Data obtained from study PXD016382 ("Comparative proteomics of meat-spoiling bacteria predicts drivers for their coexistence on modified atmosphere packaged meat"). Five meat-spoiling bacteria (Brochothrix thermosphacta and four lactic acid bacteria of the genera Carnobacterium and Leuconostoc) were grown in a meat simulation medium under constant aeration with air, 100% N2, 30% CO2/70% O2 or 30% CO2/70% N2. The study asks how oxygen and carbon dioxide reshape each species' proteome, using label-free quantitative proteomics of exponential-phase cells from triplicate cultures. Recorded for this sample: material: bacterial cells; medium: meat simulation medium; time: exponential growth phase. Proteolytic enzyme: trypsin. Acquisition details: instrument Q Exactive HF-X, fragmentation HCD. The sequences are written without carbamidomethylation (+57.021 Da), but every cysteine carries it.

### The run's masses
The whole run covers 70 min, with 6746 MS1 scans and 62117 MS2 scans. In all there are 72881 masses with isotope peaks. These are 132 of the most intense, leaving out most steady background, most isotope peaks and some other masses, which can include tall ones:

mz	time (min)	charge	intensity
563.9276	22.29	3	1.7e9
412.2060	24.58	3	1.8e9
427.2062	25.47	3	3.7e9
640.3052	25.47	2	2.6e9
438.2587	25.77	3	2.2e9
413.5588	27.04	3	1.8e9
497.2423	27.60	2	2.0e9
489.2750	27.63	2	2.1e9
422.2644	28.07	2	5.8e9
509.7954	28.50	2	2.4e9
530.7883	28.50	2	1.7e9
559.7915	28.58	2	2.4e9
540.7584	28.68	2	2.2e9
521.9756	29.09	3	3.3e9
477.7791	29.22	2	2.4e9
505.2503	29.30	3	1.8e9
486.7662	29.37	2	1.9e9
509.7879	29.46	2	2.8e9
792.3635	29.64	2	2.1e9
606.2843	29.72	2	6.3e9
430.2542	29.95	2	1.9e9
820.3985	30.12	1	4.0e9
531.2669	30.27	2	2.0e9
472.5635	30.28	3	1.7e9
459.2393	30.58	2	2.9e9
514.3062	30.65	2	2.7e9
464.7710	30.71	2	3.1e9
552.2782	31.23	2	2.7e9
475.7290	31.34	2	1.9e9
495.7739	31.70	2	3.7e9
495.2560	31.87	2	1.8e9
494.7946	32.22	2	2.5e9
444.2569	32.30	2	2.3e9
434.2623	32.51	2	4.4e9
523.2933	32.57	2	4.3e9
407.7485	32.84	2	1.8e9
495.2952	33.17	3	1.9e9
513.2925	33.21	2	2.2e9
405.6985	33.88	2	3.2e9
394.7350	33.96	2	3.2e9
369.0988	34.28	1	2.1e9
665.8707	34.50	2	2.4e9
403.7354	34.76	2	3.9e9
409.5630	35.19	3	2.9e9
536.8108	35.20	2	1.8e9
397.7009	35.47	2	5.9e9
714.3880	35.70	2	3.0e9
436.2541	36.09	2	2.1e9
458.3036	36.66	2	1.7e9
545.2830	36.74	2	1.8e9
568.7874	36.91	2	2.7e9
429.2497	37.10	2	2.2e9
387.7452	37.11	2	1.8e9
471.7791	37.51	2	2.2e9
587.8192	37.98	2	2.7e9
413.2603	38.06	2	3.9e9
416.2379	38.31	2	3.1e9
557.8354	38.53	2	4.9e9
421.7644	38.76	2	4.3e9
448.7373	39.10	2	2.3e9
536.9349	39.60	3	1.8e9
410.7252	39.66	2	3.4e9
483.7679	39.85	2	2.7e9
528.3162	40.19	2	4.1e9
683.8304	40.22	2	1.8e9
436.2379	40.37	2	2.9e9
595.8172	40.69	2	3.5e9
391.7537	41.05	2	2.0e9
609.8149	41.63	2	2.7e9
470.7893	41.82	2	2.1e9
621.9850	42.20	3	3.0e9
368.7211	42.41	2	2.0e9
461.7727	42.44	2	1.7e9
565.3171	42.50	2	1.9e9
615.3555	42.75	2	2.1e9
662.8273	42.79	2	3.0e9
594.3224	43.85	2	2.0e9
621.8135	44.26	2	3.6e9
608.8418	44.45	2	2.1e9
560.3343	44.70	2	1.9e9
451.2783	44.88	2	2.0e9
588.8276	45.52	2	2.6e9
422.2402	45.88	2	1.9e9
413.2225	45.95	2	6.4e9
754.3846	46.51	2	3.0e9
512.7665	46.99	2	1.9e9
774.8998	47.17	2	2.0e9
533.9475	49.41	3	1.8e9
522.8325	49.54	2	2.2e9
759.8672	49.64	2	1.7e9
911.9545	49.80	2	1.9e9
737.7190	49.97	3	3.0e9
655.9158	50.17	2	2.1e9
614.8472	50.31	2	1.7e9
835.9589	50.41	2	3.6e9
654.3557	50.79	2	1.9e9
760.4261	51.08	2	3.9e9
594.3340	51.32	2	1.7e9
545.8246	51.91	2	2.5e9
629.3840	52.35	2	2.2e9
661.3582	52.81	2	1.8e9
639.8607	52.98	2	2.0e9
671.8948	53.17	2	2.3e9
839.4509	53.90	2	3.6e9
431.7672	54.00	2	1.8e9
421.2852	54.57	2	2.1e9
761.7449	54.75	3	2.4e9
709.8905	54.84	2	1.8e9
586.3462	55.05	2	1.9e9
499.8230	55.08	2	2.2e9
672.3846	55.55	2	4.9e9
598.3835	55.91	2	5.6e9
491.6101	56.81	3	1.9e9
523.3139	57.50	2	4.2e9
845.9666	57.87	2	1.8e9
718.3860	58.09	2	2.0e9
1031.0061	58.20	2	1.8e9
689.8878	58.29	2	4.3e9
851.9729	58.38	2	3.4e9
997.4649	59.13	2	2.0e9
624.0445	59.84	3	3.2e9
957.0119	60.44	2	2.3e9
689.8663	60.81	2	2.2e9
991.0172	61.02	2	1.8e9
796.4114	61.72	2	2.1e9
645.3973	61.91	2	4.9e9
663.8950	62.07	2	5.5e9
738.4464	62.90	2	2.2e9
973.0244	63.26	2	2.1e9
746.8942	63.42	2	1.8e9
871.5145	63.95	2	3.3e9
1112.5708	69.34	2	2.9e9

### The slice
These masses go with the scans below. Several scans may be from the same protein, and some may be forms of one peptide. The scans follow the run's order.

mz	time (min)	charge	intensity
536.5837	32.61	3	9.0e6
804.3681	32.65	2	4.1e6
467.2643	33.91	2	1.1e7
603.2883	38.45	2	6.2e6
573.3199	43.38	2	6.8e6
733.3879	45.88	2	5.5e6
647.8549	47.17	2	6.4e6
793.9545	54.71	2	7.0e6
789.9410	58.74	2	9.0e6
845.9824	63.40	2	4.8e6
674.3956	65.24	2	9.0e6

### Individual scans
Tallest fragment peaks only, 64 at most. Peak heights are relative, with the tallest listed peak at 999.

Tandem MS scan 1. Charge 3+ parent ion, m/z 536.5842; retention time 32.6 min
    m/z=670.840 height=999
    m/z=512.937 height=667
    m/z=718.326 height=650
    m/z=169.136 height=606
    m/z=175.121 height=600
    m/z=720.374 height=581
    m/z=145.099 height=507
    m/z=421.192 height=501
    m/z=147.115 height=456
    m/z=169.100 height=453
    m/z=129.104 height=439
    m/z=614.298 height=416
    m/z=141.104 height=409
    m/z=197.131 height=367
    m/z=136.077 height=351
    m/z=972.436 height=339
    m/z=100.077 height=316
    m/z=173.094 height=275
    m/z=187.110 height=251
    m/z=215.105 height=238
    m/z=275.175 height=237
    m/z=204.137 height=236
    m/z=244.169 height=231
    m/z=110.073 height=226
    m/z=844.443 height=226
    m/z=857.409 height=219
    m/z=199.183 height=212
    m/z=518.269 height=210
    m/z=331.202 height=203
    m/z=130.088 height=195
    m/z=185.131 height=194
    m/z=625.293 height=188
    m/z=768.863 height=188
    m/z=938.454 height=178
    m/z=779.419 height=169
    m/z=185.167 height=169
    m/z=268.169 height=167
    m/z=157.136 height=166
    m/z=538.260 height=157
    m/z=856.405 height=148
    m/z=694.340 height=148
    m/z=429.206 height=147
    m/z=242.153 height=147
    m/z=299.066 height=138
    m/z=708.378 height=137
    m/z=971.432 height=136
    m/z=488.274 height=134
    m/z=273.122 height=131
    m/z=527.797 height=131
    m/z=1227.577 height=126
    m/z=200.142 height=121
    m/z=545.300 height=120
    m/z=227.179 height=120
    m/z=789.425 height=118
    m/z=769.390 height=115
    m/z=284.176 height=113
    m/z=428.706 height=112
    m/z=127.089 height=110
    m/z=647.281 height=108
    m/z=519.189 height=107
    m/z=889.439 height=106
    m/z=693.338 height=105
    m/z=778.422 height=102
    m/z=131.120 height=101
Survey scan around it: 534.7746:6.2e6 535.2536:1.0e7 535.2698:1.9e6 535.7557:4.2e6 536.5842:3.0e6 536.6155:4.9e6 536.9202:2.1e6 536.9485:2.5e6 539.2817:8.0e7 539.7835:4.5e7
Fragment matches:
718.33 → y13++
145.10 → a2
147.12 → y1
129.10 → y1-H2O
173.09 → b2
187.11 → y2-NH3
275.18 → y3
204.14 → y2
110.07 → H immonium
518.27 → y5
130.09 → y1-NH3
625.29 → y11++
938.45 → y8
538.26 → y9++
778.42 → y7
Likeliest peptide: ATGESSHCFLNEAGK
How sure: confident
Protein: Acyl-CoA thioester hydrolase (CKN69_08600, A0A5F0ME77)

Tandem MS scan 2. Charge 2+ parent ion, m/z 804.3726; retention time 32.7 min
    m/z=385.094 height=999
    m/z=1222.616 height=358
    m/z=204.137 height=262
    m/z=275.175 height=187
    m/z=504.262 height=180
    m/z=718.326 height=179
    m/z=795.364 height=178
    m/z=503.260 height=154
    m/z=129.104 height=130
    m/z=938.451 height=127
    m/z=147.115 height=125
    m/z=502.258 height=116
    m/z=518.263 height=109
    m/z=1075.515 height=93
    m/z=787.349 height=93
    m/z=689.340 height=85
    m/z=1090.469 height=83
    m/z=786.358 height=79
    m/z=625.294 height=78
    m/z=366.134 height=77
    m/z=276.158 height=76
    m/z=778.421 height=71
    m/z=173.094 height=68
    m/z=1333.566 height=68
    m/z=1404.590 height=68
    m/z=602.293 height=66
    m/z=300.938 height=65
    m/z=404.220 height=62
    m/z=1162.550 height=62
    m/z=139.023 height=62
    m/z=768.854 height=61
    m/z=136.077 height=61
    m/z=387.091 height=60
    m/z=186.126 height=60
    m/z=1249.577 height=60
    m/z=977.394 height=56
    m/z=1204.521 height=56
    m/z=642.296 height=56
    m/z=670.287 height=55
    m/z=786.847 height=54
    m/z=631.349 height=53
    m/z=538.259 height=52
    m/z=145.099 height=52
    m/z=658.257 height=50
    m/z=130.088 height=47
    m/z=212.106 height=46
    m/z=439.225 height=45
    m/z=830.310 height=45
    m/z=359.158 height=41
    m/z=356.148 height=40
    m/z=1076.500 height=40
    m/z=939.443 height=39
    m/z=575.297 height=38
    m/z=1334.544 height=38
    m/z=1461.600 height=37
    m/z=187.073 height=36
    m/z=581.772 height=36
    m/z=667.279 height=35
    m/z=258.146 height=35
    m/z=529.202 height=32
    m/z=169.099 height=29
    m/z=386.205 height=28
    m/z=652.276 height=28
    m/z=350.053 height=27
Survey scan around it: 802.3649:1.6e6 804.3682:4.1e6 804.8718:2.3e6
The same neutral mass as scan 1, at another charge and at about the same time. Shared peaks include scan 1's y2, y3, y5, y7, y8, y9++, y11++ and y13++.
Fragment matches:
204.14 → y2
275.18 → y3
718.33 → y13++
795.36 → prec-H2O++
129.10 → y1-H2O
938.45 → y8
147.12 → y1
518.26 → y5
1075.52 → y9
1090.47 → b10
625.29 → y11++
778.42 → y7
173.09 → b2
1333.57 → b12
1404.59 → b13
404.22 → y4
1162.55 → y10
768.85 → y14++
186.13 → y2-H2O
1249.58 → y11
977.39 → b9
1204.52 → b11
642.30 → a7
670.29 → b7
631.35 → y6
538.26 → y9++
145.10 → a2
130.09 → y1-NH3
212.11 → b3-H2O
359.16 → b4
187.07 → int. GE
581.77 → y10++
667.28 → b12++
258.15 → y3-NH3
386.21 → y4-H2O
652.28 → b7-H2O
Likeliest peptide: ATGESSHCFLNEAGK
How sure: confident
Protein: Acyl-CoA thioester hydrolase (CKN69_08600, A0A5F0ME77)

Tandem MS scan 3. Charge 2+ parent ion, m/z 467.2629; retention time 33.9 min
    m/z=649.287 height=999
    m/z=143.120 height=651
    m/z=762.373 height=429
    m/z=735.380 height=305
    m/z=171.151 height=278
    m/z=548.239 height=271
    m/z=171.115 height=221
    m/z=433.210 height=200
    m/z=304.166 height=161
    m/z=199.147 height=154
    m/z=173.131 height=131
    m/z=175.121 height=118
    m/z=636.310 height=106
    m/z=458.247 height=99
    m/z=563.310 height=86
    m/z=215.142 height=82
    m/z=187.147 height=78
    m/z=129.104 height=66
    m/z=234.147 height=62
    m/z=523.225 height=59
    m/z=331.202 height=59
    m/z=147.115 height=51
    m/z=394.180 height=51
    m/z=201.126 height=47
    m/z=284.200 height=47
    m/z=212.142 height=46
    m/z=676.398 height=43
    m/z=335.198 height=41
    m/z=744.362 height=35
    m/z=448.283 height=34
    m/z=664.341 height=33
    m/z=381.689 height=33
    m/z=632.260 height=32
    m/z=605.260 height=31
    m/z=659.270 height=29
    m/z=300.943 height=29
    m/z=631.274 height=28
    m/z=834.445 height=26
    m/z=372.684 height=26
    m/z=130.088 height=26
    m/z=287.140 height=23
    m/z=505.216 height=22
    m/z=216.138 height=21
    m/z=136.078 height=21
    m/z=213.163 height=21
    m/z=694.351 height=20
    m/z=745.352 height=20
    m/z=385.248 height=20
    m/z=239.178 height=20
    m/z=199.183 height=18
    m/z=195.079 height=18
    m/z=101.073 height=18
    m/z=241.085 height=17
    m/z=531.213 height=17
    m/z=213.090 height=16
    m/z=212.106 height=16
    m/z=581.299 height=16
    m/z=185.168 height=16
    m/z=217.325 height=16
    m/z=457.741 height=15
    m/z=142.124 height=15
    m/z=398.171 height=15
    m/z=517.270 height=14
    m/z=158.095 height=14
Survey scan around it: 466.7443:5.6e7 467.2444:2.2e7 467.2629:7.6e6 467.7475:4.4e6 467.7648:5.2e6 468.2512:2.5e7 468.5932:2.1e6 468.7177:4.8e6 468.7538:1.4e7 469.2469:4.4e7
Fragment matches:
735.38 → y6
171.15 → a2
199.15 → b2
636.31 → y5
129.10 → y1-H2O
234.15 → y2
523.23 → y4
147.12 → y1
394.18 → y3
834.45 → y7
130.09 → y1-NH3
505.22 → y4-H2O
216.14 → y2-H2O
Likeliest peptide: VVVLECSK
How sure: confident
Protein: Acyl-CoA thioester hydrolase (CKN69_08600, A0A5F0ME77)

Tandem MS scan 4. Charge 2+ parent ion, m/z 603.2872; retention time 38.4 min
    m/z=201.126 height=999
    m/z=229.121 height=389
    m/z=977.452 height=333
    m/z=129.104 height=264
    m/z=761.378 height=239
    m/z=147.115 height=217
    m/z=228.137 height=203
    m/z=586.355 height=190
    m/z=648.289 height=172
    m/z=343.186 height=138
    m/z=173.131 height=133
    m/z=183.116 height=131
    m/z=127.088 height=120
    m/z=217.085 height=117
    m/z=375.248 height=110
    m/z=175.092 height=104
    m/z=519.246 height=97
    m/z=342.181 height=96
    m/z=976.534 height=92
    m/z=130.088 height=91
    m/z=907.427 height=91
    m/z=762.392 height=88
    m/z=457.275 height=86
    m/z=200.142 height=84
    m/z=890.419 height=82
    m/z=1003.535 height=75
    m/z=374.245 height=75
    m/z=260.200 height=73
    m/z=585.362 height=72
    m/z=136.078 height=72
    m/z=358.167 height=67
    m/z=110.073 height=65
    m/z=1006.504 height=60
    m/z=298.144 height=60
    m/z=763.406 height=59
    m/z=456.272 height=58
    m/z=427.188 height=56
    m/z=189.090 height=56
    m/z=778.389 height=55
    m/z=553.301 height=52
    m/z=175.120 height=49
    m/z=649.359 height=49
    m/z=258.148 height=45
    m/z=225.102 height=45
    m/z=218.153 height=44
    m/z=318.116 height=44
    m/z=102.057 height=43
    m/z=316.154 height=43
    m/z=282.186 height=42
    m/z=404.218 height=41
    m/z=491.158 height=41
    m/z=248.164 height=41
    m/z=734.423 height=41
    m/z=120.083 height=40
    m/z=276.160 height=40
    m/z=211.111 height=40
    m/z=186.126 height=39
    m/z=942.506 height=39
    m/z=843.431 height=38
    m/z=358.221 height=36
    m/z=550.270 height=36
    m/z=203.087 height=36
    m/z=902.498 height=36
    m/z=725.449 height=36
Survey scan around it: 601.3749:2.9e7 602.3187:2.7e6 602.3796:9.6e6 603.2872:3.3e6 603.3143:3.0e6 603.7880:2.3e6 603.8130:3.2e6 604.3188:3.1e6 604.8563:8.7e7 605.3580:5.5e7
Fragment matches:
201.13 → a2
229.12 → b2
977.45 → y8
129.10 → y1-H2O
761.38 → y6
147.12 → y1
648.29 → y5
217.09 → int. SE
519.25 → y4
130.09 → y1-NH3
890.42 → y7
358.17 → int. IED
298.14 → b3-H2O
427.19 → b4-H2O
189.09 → int. SE-CO
258.15 → y2-H2O
102.06 → E immonium
316.15 → b3
404.22 → y3
276.16 → y2
211.11 → b2-H2O
Likeliest peptide: DLSEIEDQEK
How sure: confident
Protein: ATP-dependent DNA helicase RecG (CKN69_10800, A0A7Z8CXD9)

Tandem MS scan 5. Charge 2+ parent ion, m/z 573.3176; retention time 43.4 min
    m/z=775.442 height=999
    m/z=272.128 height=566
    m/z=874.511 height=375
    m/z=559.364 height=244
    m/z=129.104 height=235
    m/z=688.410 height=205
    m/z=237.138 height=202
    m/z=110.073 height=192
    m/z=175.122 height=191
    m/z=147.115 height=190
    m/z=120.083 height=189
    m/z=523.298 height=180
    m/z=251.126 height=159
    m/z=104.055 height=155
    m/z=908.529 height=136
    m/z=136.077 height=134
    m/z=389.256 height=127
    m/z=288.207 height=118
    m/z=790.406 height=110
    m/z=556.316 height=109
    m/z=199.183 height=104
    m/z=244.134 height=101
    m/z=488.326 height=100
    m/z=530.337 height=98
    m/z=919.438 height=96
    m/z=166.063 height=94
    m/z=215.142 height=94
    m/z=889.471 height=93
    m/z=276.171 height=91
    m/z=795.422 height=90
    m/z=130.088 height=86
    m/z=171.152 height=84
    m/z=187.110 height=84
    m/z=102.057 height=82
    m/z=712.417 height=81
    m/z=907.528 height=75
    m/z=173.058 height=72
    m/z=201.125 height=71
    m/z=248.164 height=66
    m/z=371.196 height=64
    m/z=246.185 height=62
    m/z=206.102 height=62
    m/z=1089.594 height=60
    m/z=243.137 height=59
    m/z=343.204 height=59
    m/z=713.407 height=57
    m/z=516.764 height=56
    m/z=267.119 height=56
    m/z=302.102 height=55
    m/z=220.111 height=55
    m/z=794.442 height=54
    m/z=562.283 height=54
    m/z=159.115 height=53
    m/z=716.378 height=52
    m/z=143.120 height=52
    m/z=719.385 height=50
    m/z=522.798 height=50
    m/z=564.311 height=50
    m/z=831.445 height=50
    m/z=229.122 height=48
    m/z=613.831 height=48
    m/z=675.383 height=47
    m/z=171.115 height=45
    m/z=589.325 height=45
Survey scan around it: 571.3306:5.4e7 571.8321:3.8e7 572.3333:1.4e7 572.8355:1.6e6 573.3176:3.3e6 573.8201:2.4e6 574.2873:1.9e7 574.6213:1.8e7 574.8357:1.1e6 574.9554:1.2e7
Fragment matches:
775.44 → y7
272.13 → b3
874.51 → y8
559.36 → y5
688.41 → y6
175.12 → y1
389.26 → y3
244.13 → a3
488.33 → y4
276.17 → y2
102.06 → E immonium
173.06 → b2
371.20 → b4
343.20 → a4
564.31 → prec-H2O++
Likeliest peptide: GDVVSEAVLTR
How sure: confident
Protein: ATP-dependent DNA helicase RecG (CKN69_10800, A0A7Z8CXD9)

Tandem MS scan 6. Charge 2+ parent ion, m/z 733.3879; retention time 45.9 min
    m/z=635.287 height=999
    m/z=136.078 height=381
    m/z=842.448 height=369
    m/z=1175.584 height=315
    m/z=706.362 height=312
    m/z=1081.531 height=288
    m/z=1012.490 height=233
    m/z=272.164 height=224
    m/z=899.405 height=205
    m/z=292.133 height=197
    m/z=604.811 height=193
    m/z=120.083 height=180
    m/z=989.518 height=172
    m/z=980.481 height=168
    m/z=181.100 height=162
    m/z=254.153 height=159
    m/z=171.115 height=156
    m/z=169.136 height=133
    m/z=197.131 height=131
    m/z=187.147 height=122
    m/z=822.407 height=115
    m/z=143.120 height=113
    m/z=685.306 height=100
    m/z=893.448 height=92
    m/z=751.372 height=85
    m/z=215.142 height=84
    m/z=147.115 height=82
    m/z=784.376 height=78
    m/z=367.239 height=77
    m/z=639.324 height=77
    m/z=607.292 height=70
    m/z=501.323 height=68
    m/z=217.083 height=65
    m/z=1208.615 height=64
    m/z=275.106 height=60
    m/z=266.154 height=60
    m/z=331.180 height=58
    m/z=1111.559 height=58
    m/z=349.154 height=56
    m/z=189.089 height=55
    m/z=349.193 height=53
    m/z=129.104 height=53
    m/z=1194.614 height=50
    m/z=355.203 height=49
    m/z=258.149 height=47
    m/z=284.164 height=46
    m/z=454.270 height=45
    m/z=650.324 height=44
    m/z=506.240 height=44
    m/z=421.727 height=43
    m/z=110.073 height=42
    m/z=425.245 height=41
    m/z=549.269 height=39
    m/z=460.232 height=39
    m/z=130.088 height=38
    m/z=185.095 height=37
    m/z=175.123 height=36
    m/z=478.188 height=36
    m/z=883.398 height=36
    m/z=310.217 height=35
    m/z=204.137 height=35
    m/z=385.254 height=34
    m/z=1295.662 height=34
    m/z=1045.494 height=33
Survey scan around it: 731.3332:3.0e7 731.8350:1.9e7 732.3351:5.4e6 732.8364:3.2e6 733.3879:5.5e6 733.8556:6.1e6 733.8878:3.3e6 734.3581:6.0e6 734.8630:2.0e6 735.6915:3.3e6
Fragment matches:
136.08 → Y immonium
1012.49 → y8
899.41 → y7
604.81 → y10++
171.12 → b2
143.12 → a2
685.31 → y5
147.12 → y1
784.38 → y6
639.32 → y11-H2O++
1208.62 → y10
266.15 → int. SPV-H2O
1111.56 → y9
129.10 → y1-H2O
355.20 → b4
258.15 → b3
284.16 → int. SPV
454.27 → b5
425.25 → int. PVLD
130.09 → y1-NH3
310.22 → int. PVL
Likeliest peptide: LGSPVLDVSCQYK
How sure: fairly confident
Protein: Acyl-CoA thioester hydrolase (CKN69_08600, A0A5F0ME77)
Probable second peptide in the scan: YQGEFPEDINVR (2+), giving y1 175.12, b2 292.13, b3 349.15, y4 501.32, y7 842.45, y8 989.52, y10 1175.58

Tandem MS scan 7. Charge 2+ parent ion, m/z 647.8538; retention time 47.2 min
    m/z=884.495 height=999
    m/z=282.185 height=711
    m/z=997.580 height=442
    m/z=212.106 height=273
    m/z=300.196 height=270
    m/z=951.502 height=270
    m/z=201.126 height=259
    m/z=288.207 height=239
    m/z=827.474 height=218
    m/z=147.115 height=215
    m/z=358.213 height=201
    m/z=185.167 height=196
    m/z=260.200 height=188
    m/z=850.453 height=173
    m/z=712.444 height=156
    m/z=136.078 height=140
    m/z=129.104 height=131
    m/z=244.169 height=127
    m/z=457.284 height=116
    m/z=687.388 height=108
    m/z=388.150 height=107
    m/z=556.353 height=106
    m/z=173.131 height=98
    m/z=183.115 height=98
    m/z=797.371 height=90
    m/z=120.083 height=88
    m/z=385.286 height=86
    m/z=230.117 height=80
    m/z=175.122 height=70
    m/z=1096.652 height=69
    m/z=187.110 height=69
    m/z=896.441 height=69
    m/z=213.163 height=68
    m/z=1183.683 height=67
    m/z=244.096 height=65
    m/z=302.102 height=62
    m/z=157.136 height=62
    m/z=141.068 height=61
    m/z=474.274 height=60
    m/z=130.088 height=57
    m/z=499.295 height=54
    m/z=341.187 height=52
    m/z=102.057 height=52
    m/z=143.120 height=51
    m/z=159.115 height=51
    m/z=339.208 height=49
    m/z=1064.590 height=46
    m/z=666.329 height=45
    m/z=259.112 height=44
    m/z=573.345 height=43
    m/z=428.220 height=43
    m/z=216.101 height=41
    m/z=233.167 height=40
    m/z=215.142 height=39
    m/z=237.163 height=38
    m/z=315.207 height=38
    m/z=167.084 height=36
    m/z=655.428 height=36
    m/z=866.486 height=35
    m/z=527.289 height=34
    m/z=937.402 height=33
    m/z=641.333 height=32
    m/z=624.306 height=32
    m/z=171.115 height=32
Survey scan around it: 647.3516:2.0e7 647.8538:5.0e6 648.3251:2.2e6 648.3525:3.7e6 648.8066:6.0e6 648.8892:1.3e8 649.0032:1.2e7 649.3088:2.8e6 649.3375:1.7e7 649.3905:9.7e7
Fragment matches:
212.11 → b3-H2O
951.50 → y8
288.21 → y2
850.45 → y7
136.08 → Y immonium
687.39 → y6
230.12 → b3
175.12 → y1
141.07 → b2-H2O
474.27 → y4
1064.59 → y9
573.35 → y5
Likeliest peptide: GTALTYNVADLR selected as M+1
How sure: confident
Protein: ATP-dependent DNA helicase RecG (CKN69_10800, A0A7Z8CXD9)

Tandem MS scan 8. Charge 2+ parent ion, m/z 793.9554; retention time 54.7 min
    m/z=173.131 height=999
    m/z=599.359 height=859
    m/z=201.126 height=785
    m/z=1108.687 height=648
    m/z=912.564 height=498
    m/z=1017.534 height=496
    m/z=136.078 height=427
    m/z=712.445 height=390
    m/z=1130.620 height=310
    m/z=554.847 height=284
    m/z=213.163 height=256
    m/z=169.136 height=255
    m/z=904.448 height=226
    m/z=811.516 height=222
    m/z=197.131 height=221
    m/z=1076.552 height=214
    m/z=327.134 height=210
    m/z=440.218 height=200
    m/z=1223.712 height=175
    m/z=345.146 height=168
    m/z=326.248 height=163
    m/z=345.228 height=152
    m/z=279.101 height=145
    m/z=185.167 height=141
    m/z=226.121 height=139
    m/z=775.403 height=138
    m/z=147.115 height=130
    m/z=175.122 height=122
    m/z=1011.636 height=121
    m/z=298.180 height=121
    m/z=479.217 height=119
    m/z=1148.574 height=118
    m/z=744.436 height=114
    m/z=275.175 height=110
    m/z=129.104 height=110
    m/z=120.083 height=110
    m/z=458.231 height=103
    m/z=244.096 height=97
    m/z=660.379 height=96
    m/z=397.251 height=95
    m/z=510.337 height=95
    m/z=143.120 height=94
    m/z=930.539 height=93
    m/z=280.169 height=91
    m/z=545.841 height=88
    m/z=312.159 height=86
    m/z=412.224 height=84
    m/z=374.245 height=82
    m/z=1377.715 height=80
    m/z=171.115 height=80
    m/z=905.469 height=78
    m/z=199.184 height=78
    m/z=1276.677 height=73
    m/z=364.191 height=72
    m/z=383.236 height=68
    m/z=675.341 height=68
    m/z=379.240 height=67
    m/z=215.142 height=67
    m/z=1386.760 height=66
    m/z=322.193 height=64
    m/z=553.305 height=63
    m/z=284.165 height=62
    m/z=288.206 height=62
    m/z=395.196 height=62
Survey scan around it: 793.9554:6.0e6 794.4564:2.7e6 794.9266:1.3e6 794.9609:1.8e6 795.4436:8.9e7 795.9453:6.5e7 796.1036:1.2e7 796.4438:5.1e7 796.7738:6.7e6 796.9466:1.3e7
Fragment matches:
173.13 → a2
599.36 → y6
201.13 → b2
1108.69 → y11
912.56 → y9
136.08 → Y immonium
712.45 → y7
554.85 → y11++
213.16 → int. VL
169.14 → int. PV-CO
811.52 → y8
197.13 → int. PV
1223.71 → y12
279.10 → int. YD
185.17 → int. VL-CO
226.12 → int. PQ
147.12 → y1
1011.64 → y10
298.18 → int. PVT
479.22 → b4
275.18 → y3
129.10 → y1-H2O
397.25 → int. PVTV
510.34 → int. PVTVL
280.17 → int. PVT-H2O
545.84 → y11-H2O++
312.16 → int. DPV
374.25 → y4
364.19 → b3
675.34 → b6
Likeliest peptide: SIYDPVTVLPQVGAK
How sure: confident
Protein: ATP-dependent DNA helicase RecG (CKN69_10800, A0A7Z8CXD9)

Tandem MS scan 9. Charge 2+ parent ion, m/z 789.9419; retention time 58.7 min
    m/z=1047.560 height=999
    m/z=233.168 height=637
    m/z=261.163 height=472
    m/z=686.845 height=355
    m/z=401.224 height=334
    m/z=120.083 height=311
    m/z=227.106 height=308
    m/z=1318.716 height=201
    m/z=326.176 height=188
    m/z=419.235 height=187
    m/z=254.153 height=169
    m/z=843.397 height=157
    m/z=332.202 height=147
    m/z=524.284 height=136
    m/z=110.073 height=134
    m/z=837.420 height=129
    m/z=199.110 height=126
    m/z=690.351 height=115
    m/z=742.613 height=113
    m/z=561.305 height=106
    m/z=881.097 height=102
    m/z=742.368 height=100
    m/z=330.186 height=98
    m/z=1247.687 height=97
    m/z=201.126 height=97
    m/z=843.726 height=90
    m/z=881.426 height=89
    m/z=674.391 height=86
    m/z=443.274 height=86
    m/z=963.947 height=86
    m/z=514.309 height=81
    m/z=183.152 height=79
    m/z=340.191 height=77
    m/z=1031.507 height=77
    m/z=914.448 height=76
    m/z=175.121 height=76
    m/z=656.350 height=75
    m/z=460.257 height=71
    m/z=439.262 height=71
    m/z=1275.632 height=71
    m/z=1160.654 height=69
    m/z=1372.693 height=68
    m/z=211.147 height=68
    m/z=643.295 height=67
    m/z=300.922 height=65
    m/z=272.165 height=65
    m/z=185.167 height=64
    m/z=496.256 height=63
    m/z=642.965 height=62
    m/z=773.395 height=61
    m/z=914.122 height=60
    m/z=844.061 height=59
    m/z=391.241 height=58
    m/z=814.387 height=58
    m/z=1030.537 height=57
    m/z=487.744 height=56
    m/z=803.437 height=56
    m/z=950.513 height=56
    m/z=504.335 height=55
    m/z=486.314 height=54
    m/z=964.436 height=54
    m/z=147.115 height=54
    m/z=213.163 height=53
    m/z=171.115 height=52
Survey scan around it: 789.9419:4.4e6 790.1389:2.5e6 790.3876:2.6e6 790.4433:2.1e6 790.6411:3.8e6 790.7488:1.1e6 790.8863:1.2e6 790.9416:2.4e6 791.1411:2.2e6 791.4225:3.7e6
Fragment matches:
1047.56 → y9
233.17 → a2
261.16 → b2
401.22 → b4-H2O
120.08 → F immonium
1318.72 → y12
419.24 → b4
254.15 → int. IAS-H2O
332.20 → b3
524.28 → y9++
561.31 → y5
1247.69 → y11
201.13 → int. SL
674.39 → y6
514.31 → b5-H2O
183.15 → int. LP-CO
460.26 → y4
1160.65 → y10
211.15 → int. LP
272.17 → int. IAS
391.24 → a4
1030.54 → y9-NH3
803.44 → y7
950.51 → y8
147.12 → y1
Likeliest peptide: FIASLPFELTNAQK
How sure: confident
Protein: ATP-dependent DNA helicase RecG (CKN69_10800, A0A7Z8CXD9)

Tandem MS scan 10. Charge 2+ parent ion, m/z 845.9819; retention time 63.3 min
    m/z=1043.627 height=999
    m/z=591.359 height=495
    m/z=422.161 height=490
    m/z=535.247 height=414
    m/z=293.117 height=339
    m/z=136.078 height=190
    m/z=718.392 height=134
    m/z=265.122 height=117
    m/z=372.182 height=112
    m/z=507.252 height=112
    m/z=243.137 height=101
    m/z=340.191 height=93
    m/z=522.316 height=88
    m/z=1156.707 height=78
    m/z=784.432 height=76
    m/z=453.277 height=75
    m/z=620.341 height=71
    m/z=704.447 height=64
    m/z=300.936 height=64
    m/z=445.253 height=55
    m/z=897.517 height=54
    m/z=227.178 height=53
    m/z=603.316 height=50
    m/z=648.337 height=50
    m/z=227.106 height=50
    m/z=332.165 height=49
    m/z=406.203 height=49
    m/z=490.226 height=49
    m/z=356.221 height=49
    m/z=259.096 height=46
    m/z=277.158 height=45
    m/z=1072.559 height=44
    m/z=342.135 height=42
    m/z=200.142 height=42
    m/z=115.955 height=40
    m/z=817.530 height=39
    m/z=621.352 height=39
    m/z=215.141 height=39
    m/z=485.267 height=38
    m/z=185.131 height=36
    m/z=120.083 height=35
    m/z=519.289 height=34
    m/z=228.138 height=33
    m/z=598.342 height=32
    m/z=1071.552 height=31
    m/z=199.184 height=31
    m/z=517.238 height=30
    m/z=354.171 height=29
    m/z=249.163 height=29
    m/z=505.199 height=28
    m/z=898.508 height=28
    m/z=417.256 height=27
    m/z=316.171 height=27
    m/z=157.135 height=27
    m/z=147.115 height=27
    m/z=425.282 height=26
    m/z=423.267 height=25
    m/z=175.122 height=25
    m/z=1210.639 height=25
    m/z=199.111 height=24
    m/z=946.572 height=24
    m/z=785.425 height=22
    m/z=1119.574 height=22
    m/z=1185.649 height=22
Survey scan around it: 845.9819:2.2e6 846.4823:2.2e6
Fragment matches:
1043.63 → y9
591.36 → y5
422.16 → b3
535.25 → b4
293.12 → b2
136.08 → Y immonium
265.12 → a2
372.18 → int. EEL
507.25 → a4
243.14 → int. EL
340.19 → int. IPE
522.32 → y9++
1156.71 → y10
453.28 → int. ELIP
620.34 → a5
704.45 → y6
445.25 → int. IPAY
227.18 → int. LI
648.34 → b5
227.11 → int. PE
332.17 → int. PAY
356.22 → int. ELI
259.10 → int. EE
277.16 → int. YL
817.53 → y7
215.14 → int. EL-CO
485.27 → int. EELI
199.18 → int. LI-CO
517.24 → b4-H2O
354.17 → int. EEL-H2O
249.16 → int. YL-CO
147.12 → y1
423.27 → y3
199.11 → int. PE-CO
946.57 → y8
Likeliest peptide: YEELIPEIIPAYLK
How sure: confident
Protein: ATP-dependent DNA helicase RecG (CKN69_10800, A0A7Z8CXD9)

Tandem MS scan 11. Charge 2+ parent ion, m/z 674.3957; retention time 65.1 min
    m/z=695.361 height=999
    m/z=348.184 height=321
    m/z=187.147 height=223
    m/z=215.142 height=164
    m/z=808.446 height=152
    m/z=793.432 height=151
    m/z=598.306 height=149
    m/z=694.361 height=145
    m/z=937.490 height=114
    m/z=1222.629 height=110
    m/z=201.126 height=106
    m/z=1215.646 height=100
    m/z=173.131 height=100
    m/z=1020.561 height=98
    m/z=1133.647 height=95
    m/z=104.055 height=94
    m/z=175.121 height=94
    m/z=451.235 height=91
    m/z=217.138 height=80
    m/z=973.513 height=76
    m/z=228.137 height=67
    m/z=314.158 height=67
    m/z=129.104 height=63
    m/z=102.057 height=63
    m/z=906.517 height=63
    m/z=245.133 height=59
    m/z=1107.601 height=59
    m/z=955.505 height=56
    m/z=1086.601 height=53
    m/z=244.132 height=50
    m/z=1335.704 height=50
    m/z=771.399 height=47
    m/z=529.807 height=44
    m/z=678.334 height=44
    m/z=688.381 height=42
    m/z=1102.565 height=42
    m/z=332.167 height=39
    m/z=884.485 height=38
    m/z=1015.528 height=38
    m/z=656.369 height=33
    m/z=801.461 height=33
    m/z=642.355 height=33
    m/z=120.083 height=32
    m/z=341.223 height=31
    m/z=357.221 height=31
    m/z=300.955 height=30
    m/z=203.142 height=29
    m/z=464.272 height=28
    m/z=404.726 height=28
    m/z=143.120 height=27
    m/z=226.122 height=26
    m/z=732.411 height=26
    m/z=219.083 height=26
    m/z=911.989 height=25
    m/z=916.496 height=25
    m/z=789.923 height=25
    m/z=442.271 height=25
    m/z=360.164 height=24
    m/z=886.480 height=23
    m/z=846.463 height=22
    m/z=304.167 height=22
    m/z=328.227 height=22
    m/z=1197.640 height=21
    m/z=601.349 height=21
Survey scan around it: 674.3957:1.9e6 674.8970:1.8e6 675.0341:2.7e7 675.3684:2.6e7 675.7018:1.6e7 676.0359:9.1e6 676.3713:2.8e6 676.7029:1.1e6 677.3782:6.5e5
Fragment matches:
187.15 → a2
215.14 → b2
793.43 → y7
694.36 → y6
1020.56 → y9
1133.65 → y10
175.12 → y1
102.06 → E immonium
906.52 → y8
120.08 → F immonium
341.22 → int. ILN
464.27 → y4
442.27 → b4
328.23 → b3
Likeliest peptide: TILNLVTEAFAR
How sure: confident
Protein: ATP-dependent DNA helicase RecG (CKN69_10800, A0A7Z8CXD9)

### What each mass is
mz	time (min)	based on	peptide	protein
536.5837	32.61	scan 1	ATGESSHCFLNEAGK	Acyl-CoA thioester hydrolase (A0A5F0ME77)
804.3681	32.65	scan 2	ATGESSHCFLNEAGK	Acyl-CoA thioester hydrolase (A0A5F0ME77)
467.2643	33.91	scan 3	VVVLECSK	Acyl-CoA thioester hydrolase (A0A5F0ME77)
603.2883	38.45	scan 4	DLSEIEDQEK	ATP-dependent DNA helicase RecG (A0A7Z8CXD9)
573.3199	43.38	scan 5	GDVVSEAVLTR	ATP-dependent DNA helicase RecG (A0A7Z8CXD9)
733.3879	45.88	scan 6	LGSPVLDVSCQYK	Acyl-CoA thioester hydrolase (A0A5F0ME77)
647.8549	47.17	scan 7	GTALTYNVADLR selected as M+1	ATP-dependent DNA helicase RecG (A0A7Z8CXD9)
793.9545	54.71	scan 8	SIYDPVTVLPQVGAK	ATP-dependent DNA helicase RecG (A0A7Z8CXD9)
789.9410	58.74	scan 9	FIASLPFELTNAQK	ATP-dependent DNA helicase RecG (A0A7Z8CXD9)
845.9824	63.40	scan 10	YEELIPEIIPAYLK	ATP-dependent DNA helicase RecG (A0A7Z8CXD9)
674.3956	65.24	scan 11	TILNLVTEAFAR	ATP-dependent DNA helicase RecG (A0A7Z8CXD9)

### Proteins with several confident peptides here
- Scans 1, 2, 3 and 6: 3 peptides of Acyl-CoA thioester hydrolase (CKN69_08600, A0A5F0ME77). These scans cover residues 53-65, 78-85 and 104-118 of its 137 residues.
- Scans 4, 5, 7, 8, 9, 10 and 11: 7 peptides of ATP-dependent DNA helicase RecG (CKN69_10800, A0A7Z8CXD9). These scans cover residues 4-18, 49-58, 63-73, 156-181, 237-248 and 250-263 of its 682 residues.